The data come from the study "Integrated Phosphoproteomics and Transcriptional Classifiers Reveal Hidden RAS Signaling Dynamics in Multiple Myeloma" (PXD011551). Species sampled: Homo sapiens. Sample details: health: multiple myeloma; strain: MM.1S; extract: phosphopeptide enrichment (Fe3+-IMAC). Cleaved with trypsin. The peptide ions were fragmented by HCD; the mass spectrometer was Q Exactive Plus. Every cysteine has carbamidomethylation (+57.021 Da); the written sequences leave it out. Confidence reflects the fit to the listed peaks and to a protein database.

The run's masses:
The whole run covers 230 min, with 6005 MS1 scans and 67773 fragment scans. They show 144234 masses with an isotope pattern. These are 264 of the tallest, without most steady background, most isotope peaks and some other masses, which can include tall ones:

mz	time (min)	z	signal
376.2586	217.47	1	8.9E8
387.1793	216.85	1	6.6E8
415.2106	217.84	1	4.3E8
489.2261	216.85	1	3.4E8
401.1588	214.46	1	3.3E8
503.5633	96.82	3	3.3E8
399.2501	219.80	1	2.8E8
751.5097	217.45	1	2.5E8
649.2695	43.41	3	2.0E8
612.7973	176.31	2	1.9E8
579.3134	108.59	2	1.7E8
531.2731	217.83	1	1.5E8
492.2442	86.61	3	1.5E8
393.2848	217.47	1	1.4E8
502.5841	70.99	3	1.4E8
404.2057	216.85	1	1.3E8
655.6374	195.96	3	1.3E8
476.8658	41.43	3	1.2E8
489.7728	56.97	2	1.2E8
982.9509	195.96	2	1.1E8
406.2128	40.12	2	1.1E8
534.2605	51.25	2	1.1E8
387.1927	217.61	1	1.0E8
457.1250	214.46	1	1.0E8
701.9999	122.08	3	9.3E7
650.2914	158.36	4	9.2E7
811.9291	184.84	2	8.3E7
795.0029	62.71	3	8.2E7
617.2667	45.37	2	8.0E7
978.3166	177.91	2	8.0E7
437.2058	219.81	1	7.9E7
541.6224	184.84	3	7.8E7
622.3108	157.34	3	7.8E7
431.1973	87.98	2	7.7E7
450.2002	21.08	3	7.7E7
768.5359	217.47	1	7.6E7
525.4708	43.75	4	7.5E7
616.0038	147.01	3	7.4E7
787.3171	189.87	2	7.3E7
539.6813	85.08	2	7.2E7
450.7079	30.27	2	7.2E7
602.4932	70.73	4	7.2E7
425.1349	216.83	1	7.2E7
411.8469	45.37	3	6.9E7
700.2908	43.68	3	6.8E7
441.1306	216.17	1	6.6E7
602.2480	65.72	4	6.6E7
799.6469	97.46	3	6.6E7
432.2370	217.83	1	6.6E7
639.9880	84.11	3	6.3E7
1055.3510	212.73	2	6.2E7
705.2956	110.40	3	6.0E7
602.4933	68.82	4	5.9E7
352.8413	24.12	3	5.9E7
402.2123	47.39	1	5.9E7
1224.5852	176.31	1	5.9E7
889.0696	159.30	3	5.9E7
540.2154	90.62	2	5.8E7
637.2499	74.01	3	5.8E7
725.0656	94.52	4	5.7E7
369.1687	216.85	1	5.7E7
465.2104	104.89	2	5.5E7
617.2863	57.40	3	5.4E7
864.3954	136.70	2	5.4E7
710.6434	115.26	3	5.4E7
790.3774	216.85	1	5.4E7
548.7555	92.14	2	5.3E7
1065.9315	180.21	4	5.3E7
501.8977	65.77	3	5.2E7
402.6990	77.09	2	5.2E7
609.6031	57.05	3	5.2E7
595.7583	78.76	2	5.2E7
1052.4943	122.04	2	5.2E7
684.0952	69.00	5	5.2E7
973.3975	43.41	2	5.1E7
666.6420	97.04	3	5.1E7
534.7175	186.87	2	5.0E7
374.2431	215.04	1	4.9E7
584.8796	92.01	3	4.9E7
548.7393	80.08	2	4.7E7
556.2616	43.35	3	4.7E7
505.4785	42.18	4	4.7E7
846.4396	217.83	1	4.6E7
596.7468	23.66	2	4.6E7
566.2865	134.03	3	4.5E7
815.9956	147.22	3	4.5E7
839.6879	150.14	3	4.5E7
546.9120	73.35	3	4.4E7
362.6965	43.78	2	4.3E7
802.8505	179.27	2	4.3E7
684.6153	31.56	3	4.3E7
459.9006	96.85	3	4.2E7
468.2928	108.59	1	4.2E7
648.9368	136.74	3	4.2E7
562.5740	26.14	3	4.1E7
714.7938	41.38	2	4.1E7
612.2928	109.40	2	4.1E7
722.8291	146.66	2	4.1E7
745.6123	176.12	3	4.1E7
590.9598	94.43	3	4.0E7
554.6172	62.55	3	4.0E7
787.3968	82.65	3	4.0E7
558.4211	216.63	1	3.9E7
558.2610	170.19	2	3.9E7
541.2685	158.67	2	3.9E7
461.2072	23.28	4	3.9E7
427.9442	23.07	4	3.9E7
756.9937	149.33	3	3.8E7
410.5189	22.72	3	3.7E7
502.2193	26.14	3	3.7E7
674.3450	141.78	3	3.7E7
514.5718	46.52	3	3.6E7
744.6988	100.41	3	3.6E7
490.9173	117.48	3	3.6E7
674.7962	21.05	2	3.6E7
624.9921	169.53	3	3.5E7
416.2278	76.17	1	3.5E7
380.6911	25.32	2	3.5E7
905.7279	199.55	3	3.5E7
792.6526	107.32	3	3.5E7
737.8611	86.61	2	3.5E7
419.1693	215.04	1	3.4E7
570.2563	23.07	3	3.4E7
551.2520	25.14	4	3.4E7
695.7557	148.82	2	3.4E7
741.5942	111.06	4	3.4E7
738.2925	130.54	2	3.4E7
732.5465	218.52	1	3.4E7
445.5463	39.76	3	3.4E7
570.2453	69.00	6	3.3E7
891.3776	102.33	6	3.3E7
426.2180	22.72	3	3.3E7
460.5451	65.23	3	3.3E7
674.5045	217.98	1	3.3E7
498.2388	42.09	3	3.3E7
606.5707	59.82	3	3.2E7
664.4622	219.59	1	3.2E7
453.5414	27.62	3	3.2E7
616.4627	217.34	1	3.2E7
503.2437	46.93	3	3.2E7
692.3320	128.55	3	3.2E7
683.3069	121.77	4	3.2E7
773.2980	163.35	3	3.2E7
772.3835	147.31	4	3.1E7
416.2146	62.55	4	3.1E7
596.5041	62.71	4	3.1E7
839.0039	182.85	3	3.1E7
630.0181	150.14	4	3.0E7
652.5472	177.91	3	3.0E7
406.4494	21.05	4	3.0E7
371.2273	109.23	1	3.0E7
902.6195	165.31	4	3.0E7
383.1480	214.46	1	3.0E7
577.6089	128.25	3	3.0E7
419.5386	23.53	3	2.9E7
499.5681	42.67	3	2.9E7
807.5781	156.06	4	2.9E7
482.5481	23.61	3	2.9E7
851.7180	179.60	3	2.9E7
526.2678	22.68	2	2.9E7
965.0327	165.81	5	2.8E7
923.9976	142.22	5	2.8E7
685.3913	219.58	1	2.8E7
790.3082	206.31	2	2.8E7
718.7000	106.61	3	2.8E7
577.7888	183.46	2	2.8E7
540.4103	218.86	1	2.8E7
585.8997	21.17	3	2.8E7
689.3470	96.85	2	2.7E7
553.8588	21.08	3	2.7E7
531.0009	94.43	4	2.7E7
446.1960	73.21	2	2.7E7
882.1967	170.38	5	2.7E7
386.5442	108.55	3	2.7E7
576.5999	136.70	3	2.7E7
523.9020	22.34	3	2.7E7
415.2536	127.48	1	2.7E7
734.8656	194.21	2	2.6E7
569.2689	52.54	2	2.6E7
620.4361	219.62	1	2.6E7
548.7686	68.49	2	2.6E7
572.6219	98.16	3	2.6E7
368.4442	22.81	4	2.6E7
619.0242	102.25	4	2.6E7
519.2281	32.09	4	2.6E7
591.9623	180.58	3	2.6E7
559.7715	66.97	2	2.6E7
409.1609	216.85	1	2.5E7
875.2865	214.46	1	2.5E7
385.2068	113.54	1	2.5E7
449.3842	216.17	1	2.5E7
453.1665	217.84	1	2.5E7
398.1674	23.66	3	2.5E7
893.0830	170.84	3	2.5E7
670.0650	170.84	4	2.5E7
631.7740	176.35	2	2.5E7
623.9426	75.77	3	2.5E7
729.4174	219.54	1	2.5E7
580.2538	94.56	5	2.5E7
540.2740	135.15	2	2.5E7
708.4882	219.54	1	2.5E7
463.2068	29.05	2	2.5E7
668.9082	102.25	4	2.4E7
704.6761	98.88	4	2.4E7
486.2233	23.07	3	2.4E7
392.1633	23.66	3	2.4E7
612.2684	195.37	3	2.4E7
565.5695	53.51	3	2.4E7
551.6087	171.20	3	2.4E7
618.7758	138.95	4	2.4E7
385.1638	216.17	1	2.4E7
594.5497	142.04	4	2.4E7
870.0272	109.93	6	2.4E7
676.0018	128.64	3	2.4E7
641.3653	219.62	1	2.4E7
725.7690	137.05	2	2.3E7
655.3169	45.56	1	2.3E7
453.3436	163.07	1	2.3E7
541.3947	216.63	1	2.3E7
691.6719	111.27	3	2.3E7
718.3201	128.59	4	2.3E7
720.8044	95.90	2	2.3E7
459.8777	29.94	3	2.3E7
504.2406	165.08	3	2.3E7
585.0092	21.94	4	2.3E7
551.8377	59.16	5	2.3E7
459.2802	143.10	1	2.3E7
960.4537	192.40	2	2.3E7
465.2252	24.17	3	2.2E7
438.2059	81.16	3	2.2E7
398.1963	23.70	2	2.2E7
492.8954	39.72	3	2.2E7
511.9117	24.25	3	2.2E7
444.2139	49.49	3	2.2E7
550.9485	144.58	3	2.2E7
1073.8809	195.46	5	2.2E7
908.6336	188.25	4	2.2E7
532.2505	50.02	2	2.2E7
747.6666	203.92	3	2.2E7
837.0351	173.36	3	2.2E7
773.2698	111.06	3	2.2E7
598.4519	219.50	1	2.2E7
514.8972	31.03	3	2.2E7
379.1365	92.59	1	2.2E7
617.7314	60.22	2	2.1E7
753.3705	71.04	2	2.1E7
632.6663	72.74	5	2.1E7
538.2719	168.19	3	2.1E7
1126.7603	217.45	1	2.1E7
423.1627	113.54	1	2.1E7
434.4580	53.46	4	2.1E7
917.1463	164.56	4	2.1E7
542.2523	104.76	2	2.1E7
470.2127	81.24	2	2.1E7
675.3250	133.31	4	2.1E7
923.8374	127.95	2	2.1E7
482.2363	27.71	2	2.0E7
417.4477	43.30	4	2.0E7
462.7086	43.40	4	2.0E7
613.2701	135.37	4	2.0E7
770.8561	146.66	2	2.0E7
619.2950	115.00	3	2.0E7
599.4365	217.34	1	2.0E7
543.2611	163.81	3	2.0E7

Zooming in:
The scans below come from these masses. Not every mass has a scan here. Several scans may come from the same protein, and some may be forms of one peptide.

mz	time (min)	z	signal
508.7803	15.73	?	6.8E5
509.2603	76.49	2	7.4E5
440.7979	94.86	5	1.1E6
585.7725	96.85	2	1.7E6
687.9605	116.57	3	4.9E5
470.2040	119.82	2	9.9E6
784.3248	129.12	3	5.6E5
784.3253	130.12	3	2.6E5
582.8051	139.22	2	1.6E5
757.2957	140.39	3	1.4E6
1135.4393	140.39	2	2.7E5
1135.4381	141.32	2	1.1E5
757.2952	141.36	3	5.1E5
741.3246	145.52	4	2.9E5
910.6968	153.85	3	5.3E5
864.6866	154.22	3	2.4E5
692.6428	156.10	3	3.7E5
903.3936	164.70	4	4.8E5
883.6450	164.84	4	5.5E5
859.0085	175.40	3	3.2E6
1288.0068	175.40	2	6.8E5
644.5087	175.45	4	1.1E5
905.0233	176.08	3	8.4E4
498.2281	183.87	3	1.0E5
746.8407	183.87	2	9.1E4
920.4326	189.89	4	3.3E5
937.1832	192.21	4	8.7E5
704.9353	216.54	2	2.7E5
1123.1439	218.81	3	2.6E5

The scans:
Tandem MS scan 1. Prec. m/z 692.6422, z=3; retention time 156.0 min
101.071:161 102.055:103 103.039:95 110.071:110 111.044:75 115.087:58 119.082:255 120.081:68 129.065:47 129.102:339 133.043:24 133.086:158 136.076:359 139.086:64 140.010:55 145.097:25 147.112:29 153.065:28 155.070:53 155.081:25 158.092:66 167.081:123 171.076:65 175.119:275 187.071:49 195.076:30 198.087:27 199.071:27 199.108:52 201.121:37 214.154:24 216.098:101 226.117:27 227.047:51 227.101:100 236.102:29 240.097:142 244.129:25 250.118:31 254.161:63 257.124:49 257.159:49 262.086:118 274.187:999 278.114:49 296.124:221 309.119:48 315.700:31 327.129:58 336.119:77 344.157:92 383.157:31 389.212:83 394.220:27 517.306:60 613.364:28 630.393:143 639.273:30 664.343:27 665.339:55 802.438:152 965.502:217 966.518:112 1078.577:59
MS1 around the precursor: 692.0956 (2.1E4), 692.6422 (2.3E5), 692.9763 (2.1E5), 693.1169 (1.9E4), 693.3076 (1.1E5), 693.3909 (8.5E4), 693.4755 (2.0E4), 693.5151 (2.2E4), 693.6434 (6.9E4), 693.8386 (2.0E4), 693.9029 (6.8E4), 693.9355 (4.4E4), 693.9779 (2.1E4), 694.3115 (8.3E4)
Interpreted peaks: 274.187 (y2), 136.076 (Imm-Y), 175.119 (y1), 965.502 (y8), 101.071 (Imm-Q), 802.438 (y7), 630.393 (y5), 262.086 (b2), 102.055 (Imm-E), 216.098 (internal SQ), 227.101 (internal PE), 344.157 (internal SQQ), 389.212 (y3), 336.119 (internal YGD), 158.092 (y1-NH3), 517.306 (y4), 1078.577 (y9), 199.108 (internal PE-CO), 257.124 (internal QQ), 257.159 (y2-NH3), 315.700 (y5++), 613.364 (y5-NH3), 198.087 (internal SQ-H2O), 244.129 (internal KD), 133.043 (Imm-C(cam))
Candidate sequences:
1) TCS(ph)PESQQIYGDIKDVR (probable, 90%)
2) TCSPES(ph)QQIYGDIKDVR (outside chance, 10%)
Positional isomers that this scan does not fully resolve.
From: FLYWCH-type zinc finger-containing protein 1 (FLYWCH1, Q4VC44)

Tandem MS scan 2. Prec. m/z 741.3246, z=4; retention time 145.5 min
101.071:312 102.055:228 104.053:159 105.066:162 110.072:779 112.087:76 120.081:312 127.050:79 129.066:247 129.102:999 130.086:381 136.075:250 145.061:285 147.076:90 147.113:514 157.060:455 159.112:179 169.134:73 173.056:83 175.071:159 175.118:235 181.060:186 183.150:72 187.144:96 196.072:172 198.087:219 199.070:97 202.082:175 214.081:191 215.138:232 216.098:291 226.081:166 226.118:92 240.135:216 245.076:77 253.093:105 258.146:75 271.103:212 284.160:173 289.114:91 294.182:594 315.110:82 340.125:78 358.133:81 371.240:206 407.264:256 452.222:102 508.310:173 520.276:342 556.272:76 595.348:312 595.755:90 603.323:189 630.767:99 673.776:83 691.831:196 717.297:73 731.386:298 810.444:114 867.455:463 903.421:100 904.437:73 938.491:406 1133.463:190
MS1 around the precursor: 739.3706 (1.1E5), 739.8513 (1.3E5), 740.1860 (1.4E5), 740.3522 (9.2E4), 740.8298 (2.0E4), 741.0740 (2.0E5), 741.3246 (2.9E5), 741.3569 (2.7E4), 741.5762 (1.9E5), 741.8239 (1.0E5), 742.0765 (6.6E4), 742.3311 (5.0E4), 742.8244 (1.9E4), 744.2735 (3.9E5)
Interpreted peaks: 129.102 (y1-H2O), 294.182 (y2), 147.113 (y1), 867.455 (y8), 938.491 (y9), 130.086 (y1-NH3), 595.348 (y5), 120.081 (Imm-F), 101.071 (Imm-Q), 731.386 (b6-H3PO4), 216.098 (internal AGS), 407.264 (y3), 136.075 (Imm-Y), 215.138 (b2), 198.087 (internal AGS-H2O), 240.135 (internal SVA-H2O), 371.240 (b3), 603.323 (b5-H3PO4), 202.082 (internal SGG), 508.310 (y4), 810.444 (y7), 452.222 (b8-H3PO4++), 903.421 (b8-H3PO4), 187.144 (a2), 289.114 (internal SSGG), 595.755 (b11-H3PO4++), 112.087 (Imm-R-NH3), 258.146 (internal SVA)
Candidate sequences:
1) LTRYS(ph)QGDDDGSSSSGGSSVAGSQSTLFK picked at isotope +1 (probable, 95%)
From: SUN domain-containing protein 2 (SUN2, Q9UH99)

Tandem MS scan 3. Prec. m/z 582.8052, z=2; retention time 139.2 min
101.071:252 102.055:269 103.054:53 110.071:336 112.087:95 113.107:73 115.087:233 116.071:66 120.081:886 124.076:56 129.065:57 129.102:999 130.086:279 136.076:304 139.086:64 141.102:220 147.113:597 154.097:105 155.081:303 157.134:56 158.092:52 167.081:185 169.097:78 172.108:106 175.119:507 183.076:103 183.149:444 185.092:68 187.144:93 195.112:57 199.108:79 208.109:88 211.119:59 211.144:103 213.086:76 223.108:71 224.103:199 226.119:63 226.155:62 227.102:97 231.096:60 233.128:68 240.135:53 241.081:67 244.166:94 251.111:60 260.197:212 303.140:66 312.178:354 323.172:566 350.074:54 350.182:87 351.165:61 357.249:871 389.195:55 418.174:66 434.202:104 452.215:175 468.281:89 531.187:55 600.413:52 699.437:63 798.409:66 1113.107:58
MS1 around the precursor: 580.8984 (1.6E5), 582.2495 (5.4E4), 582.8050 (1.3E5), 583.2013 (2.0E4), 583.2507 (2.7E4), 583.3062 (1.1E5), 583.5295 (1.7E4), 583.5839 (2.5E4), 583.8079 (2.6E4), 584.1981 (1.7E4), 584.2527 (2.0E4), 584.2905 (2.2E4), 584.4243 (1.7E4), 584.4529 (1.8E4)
Interpreted peaks: 129.102 (y1-H2O), 357.249 (y3), 147.113 (y1), 130.086 (y1-NH3), 101.071 (a1), 260.197 (y2), 172.108 (a2), 183.076 (b2-NH3), 468.281 (y4-NH3), 699.437 (y6), 350.074 (b3-NH3)
Candidate sequences:
1) QAS(ph)VTLQPLK (favoured, 75%)
From: Ribonuclease P protein subunit p38 (RPP38, P78345), if the peptide is right

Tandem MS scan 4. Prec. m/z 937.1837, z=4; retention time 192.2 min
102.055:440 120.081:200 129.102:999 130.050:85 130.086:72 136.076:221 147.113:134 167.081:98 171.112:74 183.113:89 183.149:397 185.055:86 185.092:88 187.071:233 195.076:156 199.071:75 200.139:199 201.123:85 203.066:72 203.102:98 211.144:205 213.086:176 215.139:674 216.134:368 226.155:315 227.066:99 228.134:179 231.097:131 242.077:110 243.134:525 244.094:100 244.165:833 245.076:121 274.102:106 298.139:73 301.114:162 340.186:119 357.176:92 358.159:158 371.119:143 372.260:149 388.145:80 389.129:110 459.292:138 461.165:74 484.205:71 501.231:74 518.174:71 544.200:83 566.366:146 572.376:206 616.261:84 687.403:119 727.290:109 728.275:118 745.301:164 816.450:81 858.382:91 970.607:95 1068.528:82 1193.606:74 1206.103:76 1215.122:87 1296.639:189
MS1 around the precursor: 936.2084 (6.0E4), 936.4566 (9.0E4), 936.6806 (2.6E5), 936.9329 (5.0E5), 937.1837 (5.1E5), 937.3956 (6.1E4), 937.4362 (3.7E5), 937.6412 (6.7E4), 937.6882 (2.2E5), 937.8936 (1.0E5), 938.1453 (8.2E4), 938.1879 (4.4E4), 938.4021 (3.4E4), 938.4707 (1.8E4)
Interpreted peaks: 129.102 (y1-H2O), 244.165 (y2), 215.139 (a2), 243.134 (b2), 102.055 (Imm-E), 226.155 (y2-H2O), 572.376 (y5), 120.081 (Imm-F), 745.301 (b7), 301.114 (internal GEN), 358.159 (b3), 372.260 (y3), 459.292 (y4), 147.113 (y1), 687.403 (y6), 340.186 (internal EPL), 728.275 (b7-NH3), 389.129 (internal EDSG), 727.290 (b7-H2O), 274.102 (internal SGE), 357.176 (internal ENL), 858.382 (b8), 1215.122 (y21-H3PO4++), 816.450 (y7), 388.145 (internal SGEN), 130.086 (y1-NH3), 484.205 (b5-H2O)
Candidate sequences:
1) IEDSGENLETEPLES(ph)QDRELLDTSFEDLSKPK picked at isotope +2 (outside chance, 35%)
2) IEDSGENLETEPLESQDRELLDTS(ph)FEDLSKPK picked at isotope +2 (outside chance, 20%)
3) IEDSGENLETEPLESQDRELLDT(ph)SFEDLSKPK picked at isotope +2 (outside chance, 20%)
4) IEDSGENLET(ph)EPLESQDRELLDTSFEDLSKPK picked at isotope +2 (outside chance, 10%)
Positional isomers that this scan does not fully resolve.
From: Ribonuclease P protein subunit p38 (RPP38, P78345)

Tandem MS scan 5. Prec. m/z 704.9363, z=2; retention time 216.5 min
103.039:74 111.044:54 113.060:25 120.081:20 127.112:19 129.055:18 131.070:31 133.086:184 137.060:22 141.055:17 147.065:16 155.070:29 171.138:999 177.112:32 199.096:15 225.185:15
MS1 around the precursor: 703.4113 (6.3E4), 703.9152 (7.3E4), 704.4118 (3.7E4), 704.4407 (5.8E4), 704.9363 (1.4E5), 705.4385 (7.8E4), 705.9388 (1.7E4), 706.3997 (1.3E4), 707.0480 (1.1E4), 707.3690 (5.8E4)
Interpreted peaks: -
Candidate sequences: unassigned

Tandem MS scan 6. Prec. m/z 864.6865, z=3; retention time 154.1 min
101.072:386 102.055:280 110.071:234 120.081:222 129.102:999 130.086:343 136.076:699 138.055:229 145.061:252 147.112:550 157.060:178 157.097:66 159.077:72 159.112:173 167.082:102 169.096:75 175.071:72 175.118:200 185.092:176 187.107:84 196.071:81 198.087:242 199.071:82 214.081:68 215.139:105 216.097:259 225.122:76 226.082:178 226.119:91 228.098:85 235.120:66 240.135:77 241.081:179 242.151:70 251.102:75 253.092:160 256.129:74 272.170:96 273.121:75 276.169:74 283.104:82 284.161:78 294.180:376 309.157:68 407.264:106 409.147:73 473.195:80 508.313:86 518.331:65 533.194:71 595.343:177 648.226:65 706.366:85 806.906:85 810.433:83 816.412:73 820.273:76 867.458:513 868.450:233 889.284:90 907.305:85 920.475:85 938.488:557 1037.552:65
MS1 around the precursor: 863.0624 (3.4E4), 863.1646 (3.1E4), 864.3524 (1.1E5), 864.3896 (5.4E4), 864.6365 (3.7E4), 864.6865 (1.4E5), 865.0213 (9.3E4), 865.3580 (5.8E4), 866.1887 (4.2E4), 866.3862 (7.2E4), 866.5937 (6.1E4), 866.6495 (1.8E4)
Interpreted peaks: 129.102 (y1-H2O), 136.076 (Imm-Y), 938.488 (y9), 147.112 (y1), 867.458 (y8), 101.072 (Imm-Q), 294.180 (y2), 130.086 (y1-NH3), 216.097 (internal AGS), 198.087 (internal AGS-H2O), 120.081 (Imm-F), 595.343 (y5), 407.264 (y3), 508.313 (y4), 907.305 (b9-H2O), 920.475 (y9-H2O), 810.433 (y7), 820.273 (b8-H2O), 273.121 (internal SQG), 251.102 (b2), 276.169 (y2-H2O), 533.194 (b5-H2O), 1037.552 (y10), 648.226 (b6-H2O)
Candidate sequences:
1) YSQGDDDGSSSSGGS(ph)SVAGSQSTLFK picked at isotope +1 (outside chance, 20%)
2) YS(ph)QGDDDGSSSSGGSSVAGSQSTLFK picked at isotope +1 (outside chance, 15%)
3) YSQGDDDGSSSSGGSS(ph)VAGSQSTLFK picked at isotope +1 (outside chance, 10%)
4) YSQGDDDGSSSS(ph)GGSSVAGSQSTLFK picked at isotope +1 (outside chance, 10%)
Positional isomers that this scan does not fully resolve.
From: SUN domain-containing protein 2 (SUN2, Q9UH99), if the peptide is right

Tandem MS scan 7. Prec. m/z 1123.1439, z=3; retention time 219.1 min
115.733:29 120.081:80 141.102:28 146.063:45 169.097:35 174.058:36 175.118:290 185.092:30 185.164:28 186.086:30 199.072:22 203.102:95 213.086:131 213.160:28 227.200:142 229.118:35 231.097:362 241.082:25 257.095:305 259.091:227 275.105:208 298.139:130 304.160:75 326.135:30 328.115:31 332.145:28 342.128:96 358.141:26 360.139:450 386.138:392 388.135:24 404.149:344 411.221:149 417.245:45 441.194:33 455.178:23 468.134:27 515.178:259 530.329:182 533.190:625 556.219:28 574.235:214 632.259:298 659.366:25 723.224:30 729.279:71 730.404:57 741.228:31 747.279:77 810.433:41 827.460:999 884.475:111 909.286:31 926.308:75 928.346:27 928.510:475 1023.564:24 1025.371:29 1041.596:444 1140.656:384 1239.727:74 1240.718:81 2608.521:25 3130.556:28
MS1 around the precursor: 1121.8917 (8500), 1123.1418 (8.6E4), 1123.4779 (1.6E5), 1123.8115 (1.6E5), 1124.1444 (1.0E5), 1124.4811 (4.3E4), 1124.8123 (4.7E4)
Interpreted peaks: 827.460 (y7), 533.190 (b4), 928.510 (y8), 360.139 (internal TEE), 1041.596 (y9), 386.138 (b3-H2O), 1140.656 (y10), 231.097 (internal TE), 404.149 (b3), 257.095 (b2-H2O), 632.259 (b5), 175.118 (y1), 515.178 (b4-H2O), 259.091 (internal EE), 275.105 (b2), 530.329 (y4), 411.221 (internal PAEL), 213.086 (internal TE-H2O), 298.139 (internal PAE), 342.128 (internal TEE-H2O), 203.102 (internal TE-CO), 120.081 (Imm-F), 747.279 (b6), 304.160 (y2), 1239.727 (y11), 729.279 (b6-H2O), 730.404 (y6), 417.245 (y3), 146.063 (a1), 810.433 (y7-NH3), 174.058 (b1), 229.118 (internal EV), 169.097 (internal PA), 186.086 (internal GQ), 213.160 (internal VL), 141.102 (internal PA-CO), 185.164 (internal VL-CO), 659.366 (y5), 241.082 (internal EE-H2O)
Candidate sequences:
1) (ac)-MTEEVDFLGQDS(ph)DGGS(ph)EEVVLTPAELIER (secure, 99%)
From: DNA replication complex GINS protein SLD5 (GINS4, Q9BRT9)

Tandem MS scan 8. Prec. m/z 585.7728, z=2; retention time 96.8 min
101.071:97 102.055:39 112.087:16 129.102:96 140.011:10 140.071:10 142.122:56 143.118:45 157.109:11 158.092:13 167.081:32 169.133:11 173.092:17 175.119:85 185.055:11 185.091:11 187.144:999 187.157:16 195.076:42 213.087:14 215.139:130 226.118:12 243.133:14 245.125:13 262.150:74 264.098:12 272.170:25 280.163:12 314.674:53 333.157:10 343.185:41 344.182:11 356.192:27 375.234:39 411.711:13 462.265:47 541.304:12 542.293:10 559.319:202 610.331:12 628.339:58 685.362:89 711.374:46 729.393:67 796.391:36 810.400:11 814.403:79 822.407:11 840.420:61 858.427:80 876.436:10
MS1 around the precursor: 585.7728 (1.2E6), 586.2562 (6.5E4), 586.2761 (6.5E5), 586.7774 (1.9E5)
Interpreted peaks: 187.144 (a2), 559.319 (y5), 215.139 (b2), 175.119 (y1), 858.427 (y8-H3PO4), 262.150 (y2), 729.393 (y7-H3PO4), 628.339 (y6-H3PO4), 314.674 (y6-H3PO4++), 462.265 (y4), 375.234 (y3), 102.055 (Imm-E), 167.081 (internal PS-H2O), 112.087 (Imm-R-NH3), 243.133 (internal IE), 158.092 (y1-NH3), 245.125 (y2-NH3), 541.304 (y5-H2O), 280.163 (y5++), 344.182 (b3), 185.091 (internal PS), 157.109 (y1-H2O), 542.293 (y5-NH3)
Candidate sequences:
1) TIETS(ph)PSLSR (secure, 98%)
From: Fanconi anemia group I protein (FANCI, Q9NVI1)

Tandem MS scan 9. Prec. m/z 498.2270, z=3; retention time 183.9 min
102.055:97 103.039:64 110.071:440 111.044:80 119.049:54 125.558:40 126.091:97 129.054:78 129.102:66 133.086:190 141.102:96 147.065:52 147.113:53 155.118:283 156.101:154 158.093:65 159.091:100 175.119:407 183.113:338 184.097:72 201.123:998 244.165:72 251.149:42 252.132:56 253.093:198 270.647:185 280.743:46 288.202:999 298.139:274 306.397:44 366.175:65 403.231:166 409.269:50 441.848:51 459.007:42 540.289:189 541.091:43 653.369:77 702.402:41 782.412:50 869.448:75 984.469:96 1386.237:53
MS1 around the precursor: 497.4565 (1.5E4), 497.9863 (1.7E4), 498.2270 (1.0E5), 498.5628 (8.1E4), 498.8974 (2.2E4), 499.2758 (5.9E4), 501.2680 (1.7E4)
Interpreted peaks: 288.202 (y2), 201.123 (a2), 110.071 (Imm-H), 175.119 (y1), 298.139 (b3-H3PO4), 253.093 (internal HD), 540.289 (y4), 270.647 (y4++), 403.231 (y3), 102.055 (Imm-E), 984.469 (y8), 653.369 (y5), 869.448 (y7), 158.093 (y1-NH3), 366.175 (internal LHD), 782.412 (y6), 251.149 (internal LH)
Candidate sequences:
1) DIS(ph)LDSELHDLR (secure, 99%)
From: Thyroid receptor-interacting protein 11 (TRIP11, Q15643)

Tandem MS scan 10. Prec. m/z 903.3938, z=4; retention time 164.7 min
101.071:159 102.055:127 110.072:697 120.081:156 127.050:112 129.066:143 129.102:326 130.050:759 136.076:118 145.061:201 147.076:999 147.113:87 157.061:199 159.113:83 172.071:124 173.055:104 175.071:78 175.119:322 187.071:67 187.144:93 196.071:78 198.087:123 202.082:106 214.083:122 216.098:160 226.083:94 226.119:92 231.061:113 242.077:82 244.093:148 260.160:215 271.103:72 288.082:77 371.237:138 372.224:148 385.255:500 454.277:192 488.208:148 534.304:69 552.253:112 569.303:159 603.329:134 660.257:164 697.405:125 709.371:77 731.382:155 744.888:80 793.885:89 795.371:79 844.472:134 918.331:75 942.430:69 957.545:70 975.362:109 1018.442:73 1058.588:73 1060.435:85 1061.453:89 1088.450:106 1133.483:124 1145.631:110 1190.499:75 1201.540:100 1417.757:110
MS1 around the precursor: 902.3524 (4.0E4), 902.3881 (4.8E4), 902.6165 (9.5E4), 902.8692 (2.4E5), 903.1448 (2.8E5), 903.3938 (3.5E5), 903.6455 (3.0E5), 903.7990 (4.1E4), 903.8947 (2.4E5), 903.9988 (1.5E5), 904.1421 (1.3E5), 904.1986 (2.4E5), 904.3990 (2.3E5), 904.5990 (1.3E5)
Interpreted peaks: 385.255 (y3), 175.119 (y1), 454.277 (y4-H3PO4), 216.098 (internal AGS), 101.071 (Imm-Q), 569.303 (y5-H3PO4), 120.081 (Imm-F), 731.382 (b6-H3PO4), 371.237 (b3), 844.472 (y7-H3PO4), 603.329 (b5-H3PO4), 697.405 (y6-H3PO4), 1133.483 (b10-H3PO4), 198.087 (internal AGS-H2O), 136.076 (Imm-Y), 552.253 (y4), 1417.757 (y13-H3PO4), 1145.631 (y10-H3PO4), 202.082 (internal SGG), 187.144 (a2), 793.885 (y14++), 744.888 (y14-H3PO4++), 795.371 (y6), 709.371 (y13-H3PO4++), 288.082 (internal GDD), 1190.499 (b11-H3PO4), 1058.588 (y9-H3PO4), 1018.442 (b9-H3PO4), 957.545 (y8-H3PO4), 534.304 (b4), 942.430 (y7)
Candidate sequences:
1) LTRYS(ph)QGDDDGSSSSGGSSVAGSQSTLFKDS(ph)PLR picked at isotope +1 (probable, 95%)
From: SUN domain-containing protein 2 (SUN2, Q9UH99)

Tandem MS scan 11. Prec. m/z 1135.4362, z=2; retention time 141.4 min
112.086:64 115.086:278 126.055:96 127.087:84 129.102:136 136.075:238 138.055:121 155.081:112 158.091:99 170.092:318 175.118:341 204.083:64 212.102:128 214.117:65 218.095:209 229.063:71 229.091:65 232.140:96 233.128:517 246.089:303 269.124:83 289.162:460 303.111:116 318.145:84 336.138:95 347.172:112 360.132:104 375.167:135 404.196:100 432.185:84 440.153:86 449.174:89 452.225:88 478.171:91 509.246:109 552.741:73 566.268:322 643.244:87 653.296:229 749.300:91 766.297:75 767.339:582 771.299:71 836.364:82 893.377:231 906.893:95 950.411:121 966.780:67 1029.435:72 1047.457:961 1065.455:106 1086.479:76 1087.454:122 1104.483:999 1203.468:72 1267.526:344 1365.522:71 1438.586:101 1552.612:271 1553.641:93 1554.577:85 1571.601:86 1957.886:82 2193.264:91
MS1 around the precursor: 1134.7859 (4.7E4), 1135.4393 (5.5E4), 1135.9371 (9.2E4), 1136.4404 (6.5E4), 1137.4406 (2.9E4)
Interpreted peaks: 1104.483 (y14-H3PO4), 1047.457 (y13-H3PO4), 767.339 (y9), 289.162 (y3), 1267.526 (y15-H3PO4), 175.118 (y1), 566.268 (y6), 246.089 (b2), 136.075 (Imm-Y), 893.377 (y11-H3PO4), 653.296 (y7), 218.095 (a2), 375.167 (internal GGPY), 212.102 (internal GGP), 950.411 (y12-H3PO4), 303.111 (b3), 155.081 (internal GP), 509.246 (y5), 360.132 (b4), 1438.586 (y17-H3PO4), 158.091 (y1-NH3), 232.140 (y2), 906.893 (y21-H3PO4++), 452.225 (y4), 440.153 (b5-NH3), 318.145 (internal GPY), 127.087 (internal GP-CO), 432.185 (internal NYGP), 269.124 (internal GPGG), 836.364 (y10-H3PO4), 552.741 (y14-H3PO4++), 1029.435 (y24-H3PO4++), 1365.522 (y15), 229.063 (b2-NH3), 229.091 (internal GGN), 112.086 (Imm-R-NH3)
Candidate sequences:
1) NMGGPYGGGNYGPGGS(ph)GGSGGYGGR (secure, 99%)
From: Heterogeneous nuclear ribonucleoproteins A2/B1 (HNRNPA2B1, P22626)

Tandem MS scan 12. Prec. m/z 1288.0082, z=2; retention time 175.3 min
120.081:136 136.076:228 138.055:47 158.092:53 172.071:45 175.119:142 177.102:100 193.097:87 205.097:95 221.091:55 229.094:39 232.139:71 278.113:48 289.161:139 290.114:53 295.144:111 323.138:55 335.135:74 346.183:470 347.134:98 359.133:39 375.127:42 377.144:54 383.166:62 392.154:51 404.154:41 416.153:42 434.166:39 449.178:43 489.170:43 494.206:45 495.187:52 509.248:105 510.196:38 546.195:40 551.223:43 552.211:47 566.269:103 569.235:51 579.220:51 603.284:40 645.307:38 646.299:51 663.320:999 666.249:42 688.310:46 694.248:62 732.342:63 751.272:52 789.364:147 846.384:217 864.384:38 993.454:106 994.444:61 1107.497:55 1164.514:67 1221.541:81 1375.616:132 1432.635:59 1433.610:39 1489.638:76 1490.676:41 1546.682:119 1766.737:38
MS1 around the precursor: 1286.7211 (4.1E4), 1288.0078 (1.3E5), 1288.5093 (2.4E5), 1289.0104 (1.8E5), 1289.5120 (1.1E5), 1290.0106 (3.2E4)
Interpreted peaks: 663.320 (y7), 346.183 (y4), 136.076 (Imm-Y), 846.384 (y10-H3PO4), 789.364 (y9-H3PO4), 175.119 (y1), 289.161 (y3), 120.081 (Imm-F), 1375.616 (y16-H3PO4), 1546.682 (y19-H3PO4), 993.454 (y11-H3PO4), 509.248 (y5), 566.269 (y6), 177.102 (a2), 205.097 (b2), 193.097 (internal GY-CO), 1221.541 (y14-H3PO4), 335.135 (internal GYN), 232.139 (y2), 1164.514 (y13-H3PO4), 732.342 (y8-H3PO4), 383.166 (internal PGGGN), 694.248 (b7-NH3), 1432.635 (y17-H3PO4), 221.091 (internal GY), 1107.497 (y12-H3PO4), 377.144 (b4), 158.092 (y1-NH3), 751.272 (b8-NH3), 646.299 (y7-NH3), 392.154 (internal GYNG), 579.220 (b6-H2O), 278.113 (internal YN), 688.310 (y16-H3PO4++), 172.071 (internal NG), 416.153 (b5-H2O), 359.133 (b4-H2O), 229.094 (internal GGN), 434.166 (b5)
Candidate sequences:
1) GFGDGYNGYGGGPGGGNFGGS(ph)PGYGGGR (secure, 99%)
From: Heterogeneous nuclear ribonucleoproteins A2/B1 (HNRNPA2B1, P22626)

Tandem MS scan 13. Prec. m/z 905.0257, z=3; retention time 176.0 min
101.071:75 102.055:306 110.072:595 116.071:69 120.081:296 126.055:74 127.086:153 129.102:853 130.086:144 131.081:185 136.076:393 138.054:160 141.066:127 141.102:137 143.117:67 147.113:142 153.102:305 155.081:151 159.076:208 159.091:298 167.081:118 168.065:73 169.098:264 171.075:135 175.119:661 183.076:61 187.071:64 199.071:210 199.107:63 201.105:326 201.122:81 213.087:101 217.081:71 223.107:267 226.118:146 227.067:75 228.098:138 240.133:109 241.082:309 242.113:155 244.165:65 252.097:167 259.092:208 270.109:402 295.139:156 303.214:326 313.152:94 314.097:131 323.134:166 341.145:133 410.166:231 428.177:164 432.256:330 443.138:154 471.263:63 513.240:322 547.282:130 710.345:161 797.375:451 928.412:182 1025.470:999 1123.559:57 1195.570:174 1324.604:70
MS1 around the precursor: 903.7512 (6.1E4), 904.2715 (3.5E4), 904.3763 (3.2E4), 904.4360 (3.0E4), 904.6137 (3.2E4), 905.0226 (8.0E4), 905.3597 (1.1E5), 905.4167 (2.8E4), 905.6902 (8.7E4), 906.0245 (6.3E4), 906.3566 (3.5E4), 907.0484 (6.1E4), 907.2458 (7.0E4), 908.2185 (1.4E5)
Interpreted peaks: 1025.470 (y8), 175.119 (y1), 797.375 (y6), 270.109 (b3), 136.076 (Imm-Y), 432.256 (y3), 303.214 (y2), 513.240 (y8++), 241.082 (internal EE-H2O), 102.055 (Imm-E), 410.166 (b5-H2O), 159.076 (internal AS), 259.092 (internal EE), 131.081 (internal AS-CO), 928.412 (y7), 1195.570 (y10), 252.097 (b3-H2O), 323.134 (b4-H2O), 428.177 (b5), 710.345 (y5), 242.113 (a3), 155.081 (a2), 341.145 (b4), 547.282 (y4), 141.066 (internal AS-H2O), 313.152 (a4), 101.071 (Imm-Q), 187.071 (internal EG), 183.076 (b2)
Candidate sequences:
1) (pyro)-QASASYDS(ph)EEEEEGLPMSYDEKR (favoured, 75%)
2) (pyro)-QASASY(ph)DSEEEEEGLPMSYDEKR (outside chance, 20%)
Positional isomers that this scan does not fully resolve.
From: Bromodomain-containing protein 3 (BRD3, Q15059)

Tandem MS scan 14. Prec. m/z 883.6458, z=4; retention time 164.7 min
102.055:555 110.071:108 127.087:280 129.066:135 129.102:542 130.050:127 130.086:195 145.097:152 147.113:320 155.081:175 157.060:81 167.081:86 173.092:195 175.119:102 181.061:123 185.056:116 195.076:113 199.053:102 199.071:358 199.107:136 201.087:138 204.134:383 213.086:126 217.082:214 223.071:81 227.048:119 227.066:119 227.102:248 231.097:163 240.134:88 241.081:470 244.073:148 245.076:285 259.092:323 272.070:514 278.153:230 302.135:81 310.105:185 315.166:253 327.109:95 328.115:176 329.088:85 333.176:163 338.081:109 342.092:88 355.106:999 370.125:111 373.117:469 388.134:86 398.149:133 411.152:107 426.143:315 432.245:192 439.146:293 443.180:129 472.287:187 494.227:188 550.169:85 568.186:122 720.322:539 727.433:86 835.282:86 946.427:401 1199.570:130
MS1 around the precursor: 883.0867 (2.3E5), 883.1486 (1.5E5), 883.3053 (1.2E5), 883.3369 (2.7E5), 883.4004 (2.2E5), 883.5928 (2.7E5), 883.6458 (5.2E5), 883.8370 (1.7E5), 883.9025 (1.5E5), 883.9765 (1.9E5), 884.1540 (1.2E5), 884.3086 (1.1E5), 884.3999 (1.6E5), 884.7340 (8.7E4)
Interpreted peaks: 102.055 (a1), 129.102 (y1-H2O), 147.113 (y1), 278.153 (y2), 173.092 (a2), 130.086 (y1-NH3), 201.087 (b2), 110.071 (Imm-H)
Candidate sequences:
1) EADIDSSDESDIEEDIDQPSAHKTKHDLMMK picked at isotope +2 (outside chance, 10%)
2) LTRY(ph)SQ(deam)GDDDGSSSSGGSSVAGSQSTLFKDSPLR picked at isotope +1 (outside chance, 5%)
3) LTRY(ph)SQGDDDGSSSSGGSSVAGSQ(deam)STLFKDSPLR picked at isotope +1 (outside chance, 5%)
4) LTRY(ph)SQGDDDGSSSSGGSSVAGSQSTLFKDSPLR picked at isotope +2 (outside chance, 5%)
From: Cleavage and polyadenylation specificity factor subunit 2 (CPSF2, Q9P2I0), if the peptide is right

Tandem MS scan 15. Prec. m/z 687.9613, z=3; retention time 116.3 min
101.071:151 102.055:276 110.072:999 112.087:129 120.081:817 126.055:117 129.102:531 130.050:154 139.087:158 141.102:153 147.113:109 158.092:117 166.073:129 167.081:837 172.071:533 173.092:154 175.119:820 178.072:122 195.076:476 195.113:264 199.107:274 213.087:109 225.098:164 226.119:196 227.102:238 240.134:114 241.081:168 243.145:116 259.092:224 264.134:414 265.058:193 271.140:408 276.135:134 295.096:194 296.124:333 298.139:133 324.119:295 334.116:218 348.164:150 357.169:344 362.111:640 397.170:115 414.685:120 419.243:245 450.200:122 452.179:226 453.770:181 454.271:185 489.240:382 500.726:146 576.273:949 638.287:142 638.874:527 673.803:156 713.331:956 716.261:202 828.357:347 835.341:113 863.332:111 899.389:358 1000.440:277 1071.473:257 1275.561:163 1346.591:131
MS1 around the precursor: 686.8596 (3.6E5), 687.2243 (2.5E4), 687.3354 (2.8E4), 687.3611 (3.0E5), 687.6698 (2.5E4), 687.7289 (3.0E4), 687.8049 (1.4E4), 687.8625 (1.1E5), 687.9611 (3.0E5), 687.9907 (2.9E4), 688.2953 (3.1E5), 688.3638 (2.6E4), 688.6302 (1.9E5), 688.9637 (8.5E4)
Interpreted peaks: -
Candidate sequences: no reliable match

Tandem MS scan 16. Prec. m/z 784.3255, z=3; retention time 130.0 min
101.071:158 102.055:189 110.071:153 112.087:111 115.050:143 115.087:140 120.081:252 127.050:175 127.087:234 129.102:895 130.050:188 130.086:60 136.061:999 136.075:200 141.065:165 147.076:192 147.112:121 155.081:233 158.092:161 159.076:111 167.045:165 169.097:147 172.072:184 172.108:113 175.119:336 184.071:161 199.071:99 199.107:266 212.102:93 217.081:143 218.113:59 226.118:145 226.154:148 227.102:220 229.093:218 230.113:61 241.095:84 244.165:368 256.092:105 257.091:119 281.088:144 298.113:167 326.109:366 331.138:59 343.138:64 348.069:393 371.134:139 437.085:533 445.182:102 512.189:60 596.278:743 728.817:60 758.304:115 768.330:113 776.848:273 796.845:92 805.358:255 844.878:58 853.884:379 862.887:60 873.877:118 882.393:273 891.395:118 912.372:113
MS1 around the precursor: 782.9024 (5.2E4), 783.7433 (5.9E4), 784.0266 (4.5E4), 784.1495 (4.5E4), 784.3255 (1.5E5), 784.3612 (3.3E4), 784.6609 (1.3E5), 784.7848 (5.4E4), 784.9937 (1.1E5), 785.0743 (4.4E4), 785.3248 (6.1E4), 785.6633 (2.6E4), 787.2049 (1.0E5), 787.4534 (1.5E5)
Interpreted peaks: 596.278 (y6), 853.884 (y18-H3PO4++), 326.109 (b5-NH3), 175.119 (y1), 776.848 (y16-H3PO4++), 882.393 (y19-H3PO4++), 805.358 (y17-H3PO4++), 120.081 (Imm-F), 229.093 (b4), 136.075 (Imm-Y), 172.072 (b3), 158.092 (y1-NH3), 115.050 (b2), 912.372 (y10), 112.087 (Imm-R-NH3), 212.102 (internal GPG), 343.138 (b5)
Candidate sequences:
1) GGGGNFGPGPGS(ph)NFRGGSDGYGSGR (favoured, 75%)
2) GGGGNFGPGPGSNFRGGS(ph)DGYGSGR (outside chance, 15%)
Positional isomers that this scan does not fully resolve.
From: Heterogeneous nuclear ribonucleoproteins A2/B1 (HNRNPA2B1, P22626)

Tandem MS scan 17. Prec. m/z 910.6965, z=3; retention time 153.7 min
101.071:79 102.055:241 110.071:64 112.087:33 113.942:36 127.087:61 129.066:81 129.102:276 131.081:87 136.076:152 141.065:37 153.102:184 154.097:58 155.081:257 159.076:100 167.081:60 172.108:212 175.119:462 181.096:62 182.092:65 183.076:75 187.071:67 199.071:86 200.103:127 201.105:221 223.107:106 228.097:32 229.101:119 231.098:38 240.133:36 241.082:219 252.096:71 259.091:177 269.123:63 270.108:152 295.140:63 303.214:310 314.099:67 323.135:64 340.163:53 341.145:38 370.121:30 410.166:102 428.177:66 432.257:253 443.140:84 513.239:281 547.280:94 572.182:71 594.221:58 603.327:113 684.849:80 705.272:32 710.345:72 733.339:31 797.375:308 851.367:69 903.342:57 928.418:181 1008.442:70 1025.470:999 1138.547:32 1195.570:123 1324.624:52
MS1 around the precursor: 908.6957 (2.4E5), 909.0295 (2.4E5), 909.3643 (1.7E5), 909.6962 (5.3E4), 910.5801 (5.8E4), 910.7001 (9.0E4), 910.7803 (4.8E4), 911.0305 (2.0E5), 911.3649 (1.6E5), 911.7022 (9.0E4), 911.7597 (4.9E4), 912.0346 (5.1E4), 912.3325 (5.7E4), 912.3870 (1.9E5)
Interpreted peaks: 1025.470 (y8), 175.119 (y1), 303.214 (y2), 797.375 (y6), 513.239 (y8++), 432.257 (y3), 102.055 (Imm-E), 201.105 (internal PM-CO), 241.082 (internal EE-H2O), 172.108 (a2), 928.418 (y7), 259.091 (internal EE), 136.076 (Imm-Y), 270.108 (b3-NH3), 200.103 (b2), 1195.570 (y10), 229.101 (internal PM), 159.076 (internal AS), 547.280 (y4), 131.081 (internal AS-CO), 101.071 (a1), 183.076 (b2-NH3), 710.345 (y5), 1008.442 (y8-NH3), 187.071 (internal EG), 428.177 (b5-NH3), 182.092 (b2-H2O), 269.123 (b3-H2O), 594.221 (internal PMSYD), 340.163 (b4-H2O), 1324.624 (y11), 341.145 (b4-NH3), 231.098 (internal EE-CO), 141.065 (internal AS-H2O), 112.087 (Imm-R-NH3), 1138.547 (y9)
Candidate sequences:
1) QASASYDS(ph)EEEEEGLPMSYDEKR (favoured, 65%)
2) QASASY(ph)DSEEEEEGLPMSYDEKR (outside chance, 30%)
Positional isomers that this scan does not fully resolve.
From: Bromodomain-containing protein 3 (BRD3, Q15059)

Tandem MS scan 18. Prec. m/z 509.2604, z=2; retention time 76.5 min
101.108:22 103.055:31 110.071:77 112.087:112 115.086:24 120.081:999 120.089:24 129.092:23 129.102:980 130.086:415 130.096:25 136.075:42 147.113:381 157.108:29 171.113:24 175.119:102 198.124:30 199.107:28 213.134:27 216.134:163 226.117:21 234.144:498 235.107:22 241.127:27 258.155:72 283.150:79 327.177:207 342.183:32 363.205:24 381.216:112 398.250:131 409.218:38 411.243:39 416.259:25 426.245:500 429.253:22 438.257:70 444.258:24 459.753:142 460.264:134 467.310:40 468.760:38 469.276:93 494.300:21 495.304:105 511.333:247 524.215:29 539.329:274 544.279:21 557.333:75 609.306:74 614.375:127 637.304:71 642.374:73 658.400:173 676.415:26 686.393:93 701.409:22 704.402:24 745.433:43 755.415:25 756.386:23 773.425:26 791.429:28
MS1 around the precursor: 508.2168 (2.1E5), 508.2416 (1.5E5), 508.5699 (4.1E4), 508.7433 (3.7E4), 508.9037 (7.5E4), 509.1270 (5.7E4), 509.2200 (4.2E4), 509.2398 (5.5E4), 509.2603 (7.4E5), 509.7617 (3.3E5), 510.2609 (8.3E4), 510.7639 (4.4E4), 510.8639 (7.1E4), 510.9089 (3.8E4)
Interpreted peaks: 120.081 (Imm-F), 129.102 (y1-H2O), 426.245 (b4-H3PO4), 234.144 (y2), 130.086 (y1-NH3), 147.113 (y1), 539.329 (b5-H3PO4), 327.177 (b3-H3PO4), 216.134 (y2-H2O), 460.264 (precursor-H3PO4++), 112.087 (Imm-R-NH3), 381.216 (y3), 686.393 (b6-H3PO4), 609.306 (a5), 258.155 (b2), 637.304 (b5), 524.215 (b4), 241.127 (b2-NH3), 773.425 (b7-H3PO4), 363.205 (y3-H2O), 101.108 (Imm-K), 235.107 (internal FS), 494.300 (y4)
Candidate sequences:
1) RTS(ph)VLFSK (secure, 98%)
From: Peregrin (BRPF1, P55201)

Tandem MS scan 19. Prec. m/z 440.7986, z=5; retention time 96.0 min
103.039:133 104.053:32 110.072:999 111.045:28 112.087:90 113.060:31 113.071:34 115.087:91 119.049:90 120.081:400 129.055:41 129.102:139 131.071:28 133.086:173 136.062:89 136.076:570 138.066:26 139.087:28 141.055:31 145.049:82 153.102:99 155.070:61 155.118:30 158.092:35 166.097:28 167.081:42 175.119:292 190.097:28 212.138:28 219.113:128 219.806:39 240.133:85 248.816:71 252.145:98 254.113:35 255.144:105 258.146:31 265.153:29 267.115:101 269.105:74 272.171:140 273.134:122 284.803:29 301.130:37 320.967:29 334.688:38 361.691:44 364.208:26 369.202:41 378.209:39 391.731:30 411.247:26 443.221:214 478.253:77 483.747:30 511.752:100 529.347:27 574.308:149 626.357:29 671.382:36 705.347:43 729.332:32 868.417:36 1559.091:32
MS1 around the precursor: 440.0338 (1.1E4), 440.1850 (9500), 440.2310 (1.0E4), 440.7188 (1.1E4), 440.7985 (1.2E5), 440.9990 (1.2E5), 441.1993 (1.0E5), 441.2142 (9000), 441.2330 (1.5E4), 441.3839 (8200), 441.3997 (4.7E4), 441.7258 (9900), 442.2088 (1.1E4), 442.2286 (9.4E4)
Interpreted peaks: 136.076 (Imm-Y), 120.081 (Imm-F), 175.119 (y1), 574.308 (y9++), 272.171 (y2), 255.144 (y2-NH3), 112.087 (Imm-R-NH3), 671.382 (y5), 158.092 (y1-NH3), 104.053 (Imm-M), 258.146 (y4++), 212.138 (b2-CH4SO)
Candidate sequences:
1) KM(ox)M(ox)IY(ph)CNSNFQRDKPR (uncertain, 40%)
From: Heat shock transcription factor, X-linked member 3 (HSFX3, A0A1B0GWH4) (or a close relative), if the peptide is right

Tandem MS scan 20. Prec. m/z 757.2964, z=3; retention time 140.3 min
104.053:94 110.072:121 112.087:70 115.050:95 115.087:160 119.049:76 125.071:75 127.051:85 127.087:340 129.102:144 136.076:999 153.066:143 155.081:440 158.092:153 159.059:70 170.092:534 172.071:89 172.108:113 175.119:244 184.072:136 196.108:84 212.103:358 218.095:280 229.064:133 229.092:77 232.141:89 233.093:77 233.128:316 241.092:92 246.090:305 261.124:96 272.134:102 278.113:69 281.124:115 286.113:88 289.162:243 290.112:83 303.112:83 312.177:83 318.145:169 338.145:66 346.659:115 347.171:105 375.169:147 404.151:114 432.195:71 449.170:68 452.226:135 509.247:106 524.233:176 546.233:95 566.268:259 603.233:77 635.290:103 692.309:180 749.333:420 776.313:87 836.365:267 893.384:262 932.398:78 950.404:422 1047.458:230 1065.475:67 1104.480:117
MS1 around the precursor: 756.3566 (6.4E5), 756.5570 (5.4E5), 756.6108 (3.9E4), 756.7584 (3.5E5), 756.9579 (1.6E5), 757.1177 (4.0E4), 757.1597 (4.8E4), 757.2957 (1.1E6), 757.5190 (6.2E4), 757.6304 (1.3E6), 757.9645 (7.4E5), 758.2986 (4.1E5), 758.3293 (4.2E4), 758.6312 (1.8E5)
The same neutral mass as scan 11, in a different charge state. A modification may sit on another residue here, which would move the fragments between the two sites. Recurring here: that scan's b2, b3, y1, y2, y3, y4, y5 and y6.
Interpreted peaks: 136.076 (Imm-Y), 155.081 (internal GP), 950.404 (y12-H3PO4), 749.333 (y9-H3PO4), 212.103 (internal GGP), 127.087 (internal GP-CO), 233.128 (internal PY-CO), 246.090 (b2), 218.095 (a2), 836.365 (y10-H3PO4), 893.384 (y11-H3PO4), 566.268 (y6), 175.119 (y1), 289.162 (y3), 1047.458 (y13-H3PO4), 692.309 (y8-H3PO4), 524.233 (y13-H3PO4++), 318.145 (y7-H3PO4++), 158.092 (y1-NH3), 375.169 (y9-H3PO4++), 452.226 (y4), 229.064 (b2-NH3), 1104.480 (y14-H3PO4), 346.659 (y8-H3PO4++), 509.247 (y5), 635.290 (y7-H3PO4), 272.134 (y3-NH3), 261.124 (internal PY), 546.233 (internal PYGGGN), 115.050 (internal GG), 104.053 (Imm-M), 232.141 (y2), 172.071 (internal GN), 286.113 (internal GGGN), 303.112 (b3), 229.092 (internal GGN), 112.087 (Imm-R-NH3), 278.113 (internal NY)
Candidate sequences:
1) NMGGPYGGGNYGPGGSGGS(ph)GGYGGR (secure, 99%)
From: Heterogeneous nuclear ribonucleoproteins A2/B1 (HNRNPA2B1, P22626)

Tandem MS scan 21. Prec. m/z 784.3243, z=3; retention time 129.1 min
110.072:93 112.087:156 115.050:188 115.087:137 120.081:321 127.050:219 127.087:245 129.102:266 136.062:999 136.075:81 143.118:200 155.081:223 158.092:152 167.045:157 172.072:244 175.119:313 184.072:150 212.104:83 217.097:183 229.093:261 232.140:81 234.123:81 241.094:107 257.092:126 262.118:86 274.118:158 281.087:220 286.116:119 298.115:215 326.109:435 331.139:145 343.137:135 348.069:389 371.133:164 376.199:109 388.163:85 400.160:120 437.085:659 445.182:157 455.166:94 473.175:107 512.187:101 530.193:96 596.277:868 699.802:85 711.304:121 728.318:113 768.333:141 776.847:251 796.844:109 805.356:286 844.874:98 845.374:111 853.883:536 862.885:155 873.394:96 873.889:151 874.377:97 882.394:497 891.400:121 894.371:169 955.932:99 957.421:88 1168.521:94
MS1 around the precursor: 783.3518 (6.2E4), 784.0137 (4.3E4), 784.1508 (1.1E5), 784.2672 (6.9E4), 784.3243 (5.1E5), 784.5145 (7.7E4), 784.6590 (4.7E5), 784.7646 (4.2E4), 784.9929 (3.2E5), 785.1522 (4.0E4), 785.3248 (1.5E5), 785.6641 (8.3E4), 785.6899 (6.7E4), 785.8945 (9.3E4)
Interpreted peaks: 596.277 (y6), 853.883 (y18-H3PO4++), 882.394 (y19-H3PO4++), 326.109 (b5-NH3), 120.081 (Imm-F), 175.119 (y1), 805.356 (y17-H3PO4++), 229.093 (b4), 776.847 (y16-H3PO4++), 127.087 (internal GP-CO), 172.072 (b3), 155.081 (internal GP), 115.050 (b2), 894.371 (y10-H3PO4), 112.087 (Imm-R-NH3), 158.092 (y1-NH3), 343.137 (b5), 711.304 (y7), 286.116 (internal GGGN), 376.199 (y4), 473.175 (b6-NH3), 955.932 (y20-H3PO4++), 530.193 (b7-NH3), 262.118 (internal NF), 212.104 (internal GPG), 136.075 (Imm-Y), 232.140 (y2), 234.123 (internal NF-CO)
Candidate sequences:
1) GGGGNFGPGPGSNFRGGS(ph)DGYGSGR (probable, 90%)
2) GGGGNFGPGPGS(ph)NFRGGSDGYGSGR (outside chance, 10%)
Positional isomers that this scan does not fully resolve.
From: Heterogeneous nuclear ribonucleoproteins A2/B1 (HNRNPA2B1, P22626)

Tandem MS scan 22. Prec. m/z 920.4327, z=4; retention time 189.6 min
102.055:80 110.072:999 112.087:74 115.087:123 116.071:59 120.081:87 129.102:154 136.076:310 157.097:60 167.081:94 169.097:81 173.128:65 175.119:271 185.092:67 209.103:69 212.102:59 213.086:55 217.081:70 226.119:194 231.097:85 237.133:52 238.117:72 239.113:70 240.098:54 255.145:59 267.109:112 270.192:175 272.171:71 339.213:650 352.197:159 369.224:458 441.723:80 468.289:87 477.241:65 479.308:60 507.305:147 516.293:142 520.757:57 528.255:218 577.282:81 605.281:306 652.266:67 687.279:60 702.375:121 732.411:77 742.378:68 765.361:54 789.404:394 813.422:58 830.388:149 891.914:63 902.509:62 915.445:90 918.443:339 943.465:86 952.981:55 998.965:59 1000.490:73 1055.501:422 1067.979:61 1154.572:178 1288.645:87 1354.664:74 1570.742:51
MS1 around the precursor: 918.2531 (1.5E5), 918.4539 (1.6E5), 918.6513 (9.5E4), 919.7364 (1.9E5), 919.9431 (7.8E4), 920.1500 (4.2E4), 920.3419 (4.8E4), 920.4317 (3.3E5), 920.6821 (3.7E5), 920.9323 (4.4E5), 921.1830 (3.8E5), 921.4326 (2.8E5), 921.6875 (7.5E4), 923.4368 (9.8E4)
Interpreted peaks: 110.072 (Imm-H), 339.213 (b3-H3PO4), 369.224 (y3), 1055.501 (y8), 789.404 (y6), 918.443 (y7), 136.076 (Imm-Y), 605.281 (b5), 175.119 (y1), 528.255 (y8++), 226.119 (internal PQ), 1154.572 (y9), 270.192 (b2), 352.197 (y3-NH3), 830.388 (b7), 507.305 (b5-H3PO4), 516.293 (y4), 702.375 (y5), 267.109 (internal HE), 167.081 (internal PS-H2O), 120.081 (Imm-F), 1288.645 (b13-H3PO4), 943.465 (b8), 169.097 (internal PA), 577.282 (a5), 102.055 (Imm-E), 732.411 (b7-H3PO4), 112.087 (Imm-R-NH3), 1000.490 (b9), 272.171 (y2), 217.081 (internal SE), 239.113 (internal HT), 209.103 (internal AH), 742.378 (y12++), 185.092 (internal PS), 891.914 (b17++), 902.509 (b9-H3PO4), 157.097 (internal PS-CO), 255.145 (y2-NH3), 237.133 (internal VH), 1570.742 (y13)
Candidate sequences:
1) RLS(ph)PAPQLGPSSDAHTSYYSESLVHESWFPPR (secure, 99%)
From: SUN domain-containing protein 2 (SUN2, Q9UH99)

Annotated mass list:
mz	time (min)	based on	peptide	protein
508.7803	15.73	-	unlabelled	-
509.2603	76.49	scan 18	RTS(ph)VLFSK	BRPF1
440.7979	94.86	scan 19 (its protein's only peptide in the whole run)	KM(ox)M(ox)IY(ph)CNSNFQRDKPR (only a guess)	HSFX3 (or a close relative), if the peptide is right (rests on one peptide)
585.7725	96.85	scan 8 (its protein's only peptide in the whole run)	TIETS(ph)PSLSR	FANCI (rests on one peptide)
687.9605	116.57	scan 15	unlabelled	-
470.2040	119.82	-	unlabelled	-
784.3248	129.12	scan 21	GGGGNFGPGPGSNFRGGS(ph)DGYGSGR (site uncertain)	HNRNPA2B1
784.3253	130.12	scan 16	GGGGNFGPGPGS(ph)NFRGGSDGYGSGR (site uncertain)	HNRNPA2B1
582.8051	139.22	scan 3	QAS(ph)VTLQPLK (uncertain)	RPP38, if the peptide is right
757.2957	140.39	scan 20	NMGGPYGGGNYGPGGSGGS(ph)GGYGGR	HNRNPA2B1
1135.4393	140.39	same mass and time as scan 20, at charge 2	NMGGPYGGGNYGPGGSGGS(ph)GGYGGR	HNRNPA2B1
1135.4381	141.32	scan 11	NMGGPYGGGNYGPGGS(ph)GGSGGYGGR	HNRNPA2B1
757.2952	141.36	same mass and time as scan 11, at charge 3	NMGGPYGGGNYGPGGS(ph)GGSGGYGGR	HNRNPA2B1
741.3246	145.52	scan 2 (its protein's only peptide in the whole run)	LTRYS(ph)QGDDDGSSSSGGSSVAGSQSTLFK picked at isotope +1	SUN2 (rests on one peptide)
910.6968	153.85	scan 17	QASASYDS(ph)EEEEEGLPMSYDEKR (site uncertain)	BRD3
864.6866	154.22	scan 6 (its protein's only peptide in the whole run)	YSQGDDDGSSSSGGS(ph)SVAGSQSTLFK picked at isotope +1 (only a guess)	SUN2, if the peptide is right (rests on one peptide)
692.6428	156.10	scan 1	TCS(ph)PESQQIYGDIKDVR (site uncertain)	FLYWCH1
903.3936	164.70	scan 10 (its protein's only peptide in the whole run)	LTRYS(ph)QGDDDGSSSSGGSSVAGSQSTLFKDS(ph)PLR picked at isotope +1	SUN2 (rests on one peptide)
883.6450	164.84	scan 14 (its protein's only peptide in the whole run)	EADIDSSDESDIEEDIDQPSAHKTKHDLMMK picked at isotope +2 (only a guess)	CPSF2, if the peptide is right (rests on one peptide)
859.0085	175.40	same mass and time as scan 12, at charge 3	GFGDGYNGYGGGPGGGNFGGS(ph)PGYGGGR	HNRNPA2B1
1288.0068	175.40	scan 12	GFGDGYNGYGGGPGGGNFGGS(ph)PGYGGGR	HNRNPA2B1
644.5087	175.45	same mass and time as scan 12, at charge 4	GFGDGYNGYGGGPGGGNFGGS(ph)PGYGGGR	HNRNPA2B1
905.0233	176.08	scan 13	(pyro)-QASASYDS(ph)EEEEEGLPMSYDEKR (site uncertain)	BRD3
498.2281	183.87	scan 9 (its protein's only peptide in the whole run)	DIS(ph)LDSELHDLR	TRIP11 (rests on one peptide)
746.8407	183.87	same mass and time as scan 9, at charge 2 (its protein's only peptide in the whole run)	DIS(ph)LDSELHDLR	TRIP11 (rests on one peptide)
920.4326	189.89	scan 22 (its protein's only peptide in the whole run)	RLS(ph)PAPQLGPSSDAHTSYYSESLVHESWFPPR	SUN2 (rests on one peptide)
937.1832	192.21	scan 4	IEDSGENLETEPLES(ph)QDRELLDTSFEDLSKPK picked at isotope +2 (site uncertain)	RPP38
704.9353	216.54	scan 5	unlabelled	-
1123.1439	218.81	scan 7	(ac)-MTEEVDFLGQDS(ph)DGGS(ph)EEVVLTPAELIER	GINS4

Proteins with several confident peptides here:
- Scans 2, 10 and 22: 3 peptides of SUN domain-containing protein 2 (SUN2, Q9UH99). These scans cover residues 8-41 and 52-83 of its 717 residues. Scan 6 may belong here too.
- Scans 11, 12, 16, 20 and 21: 3 peptides of Heterogeneous nuclear ribonucleoproteins A2/B1 (HNRNPA2B1, P22626). These scans cover residues 214-266 and 326-350 of its 353 residues.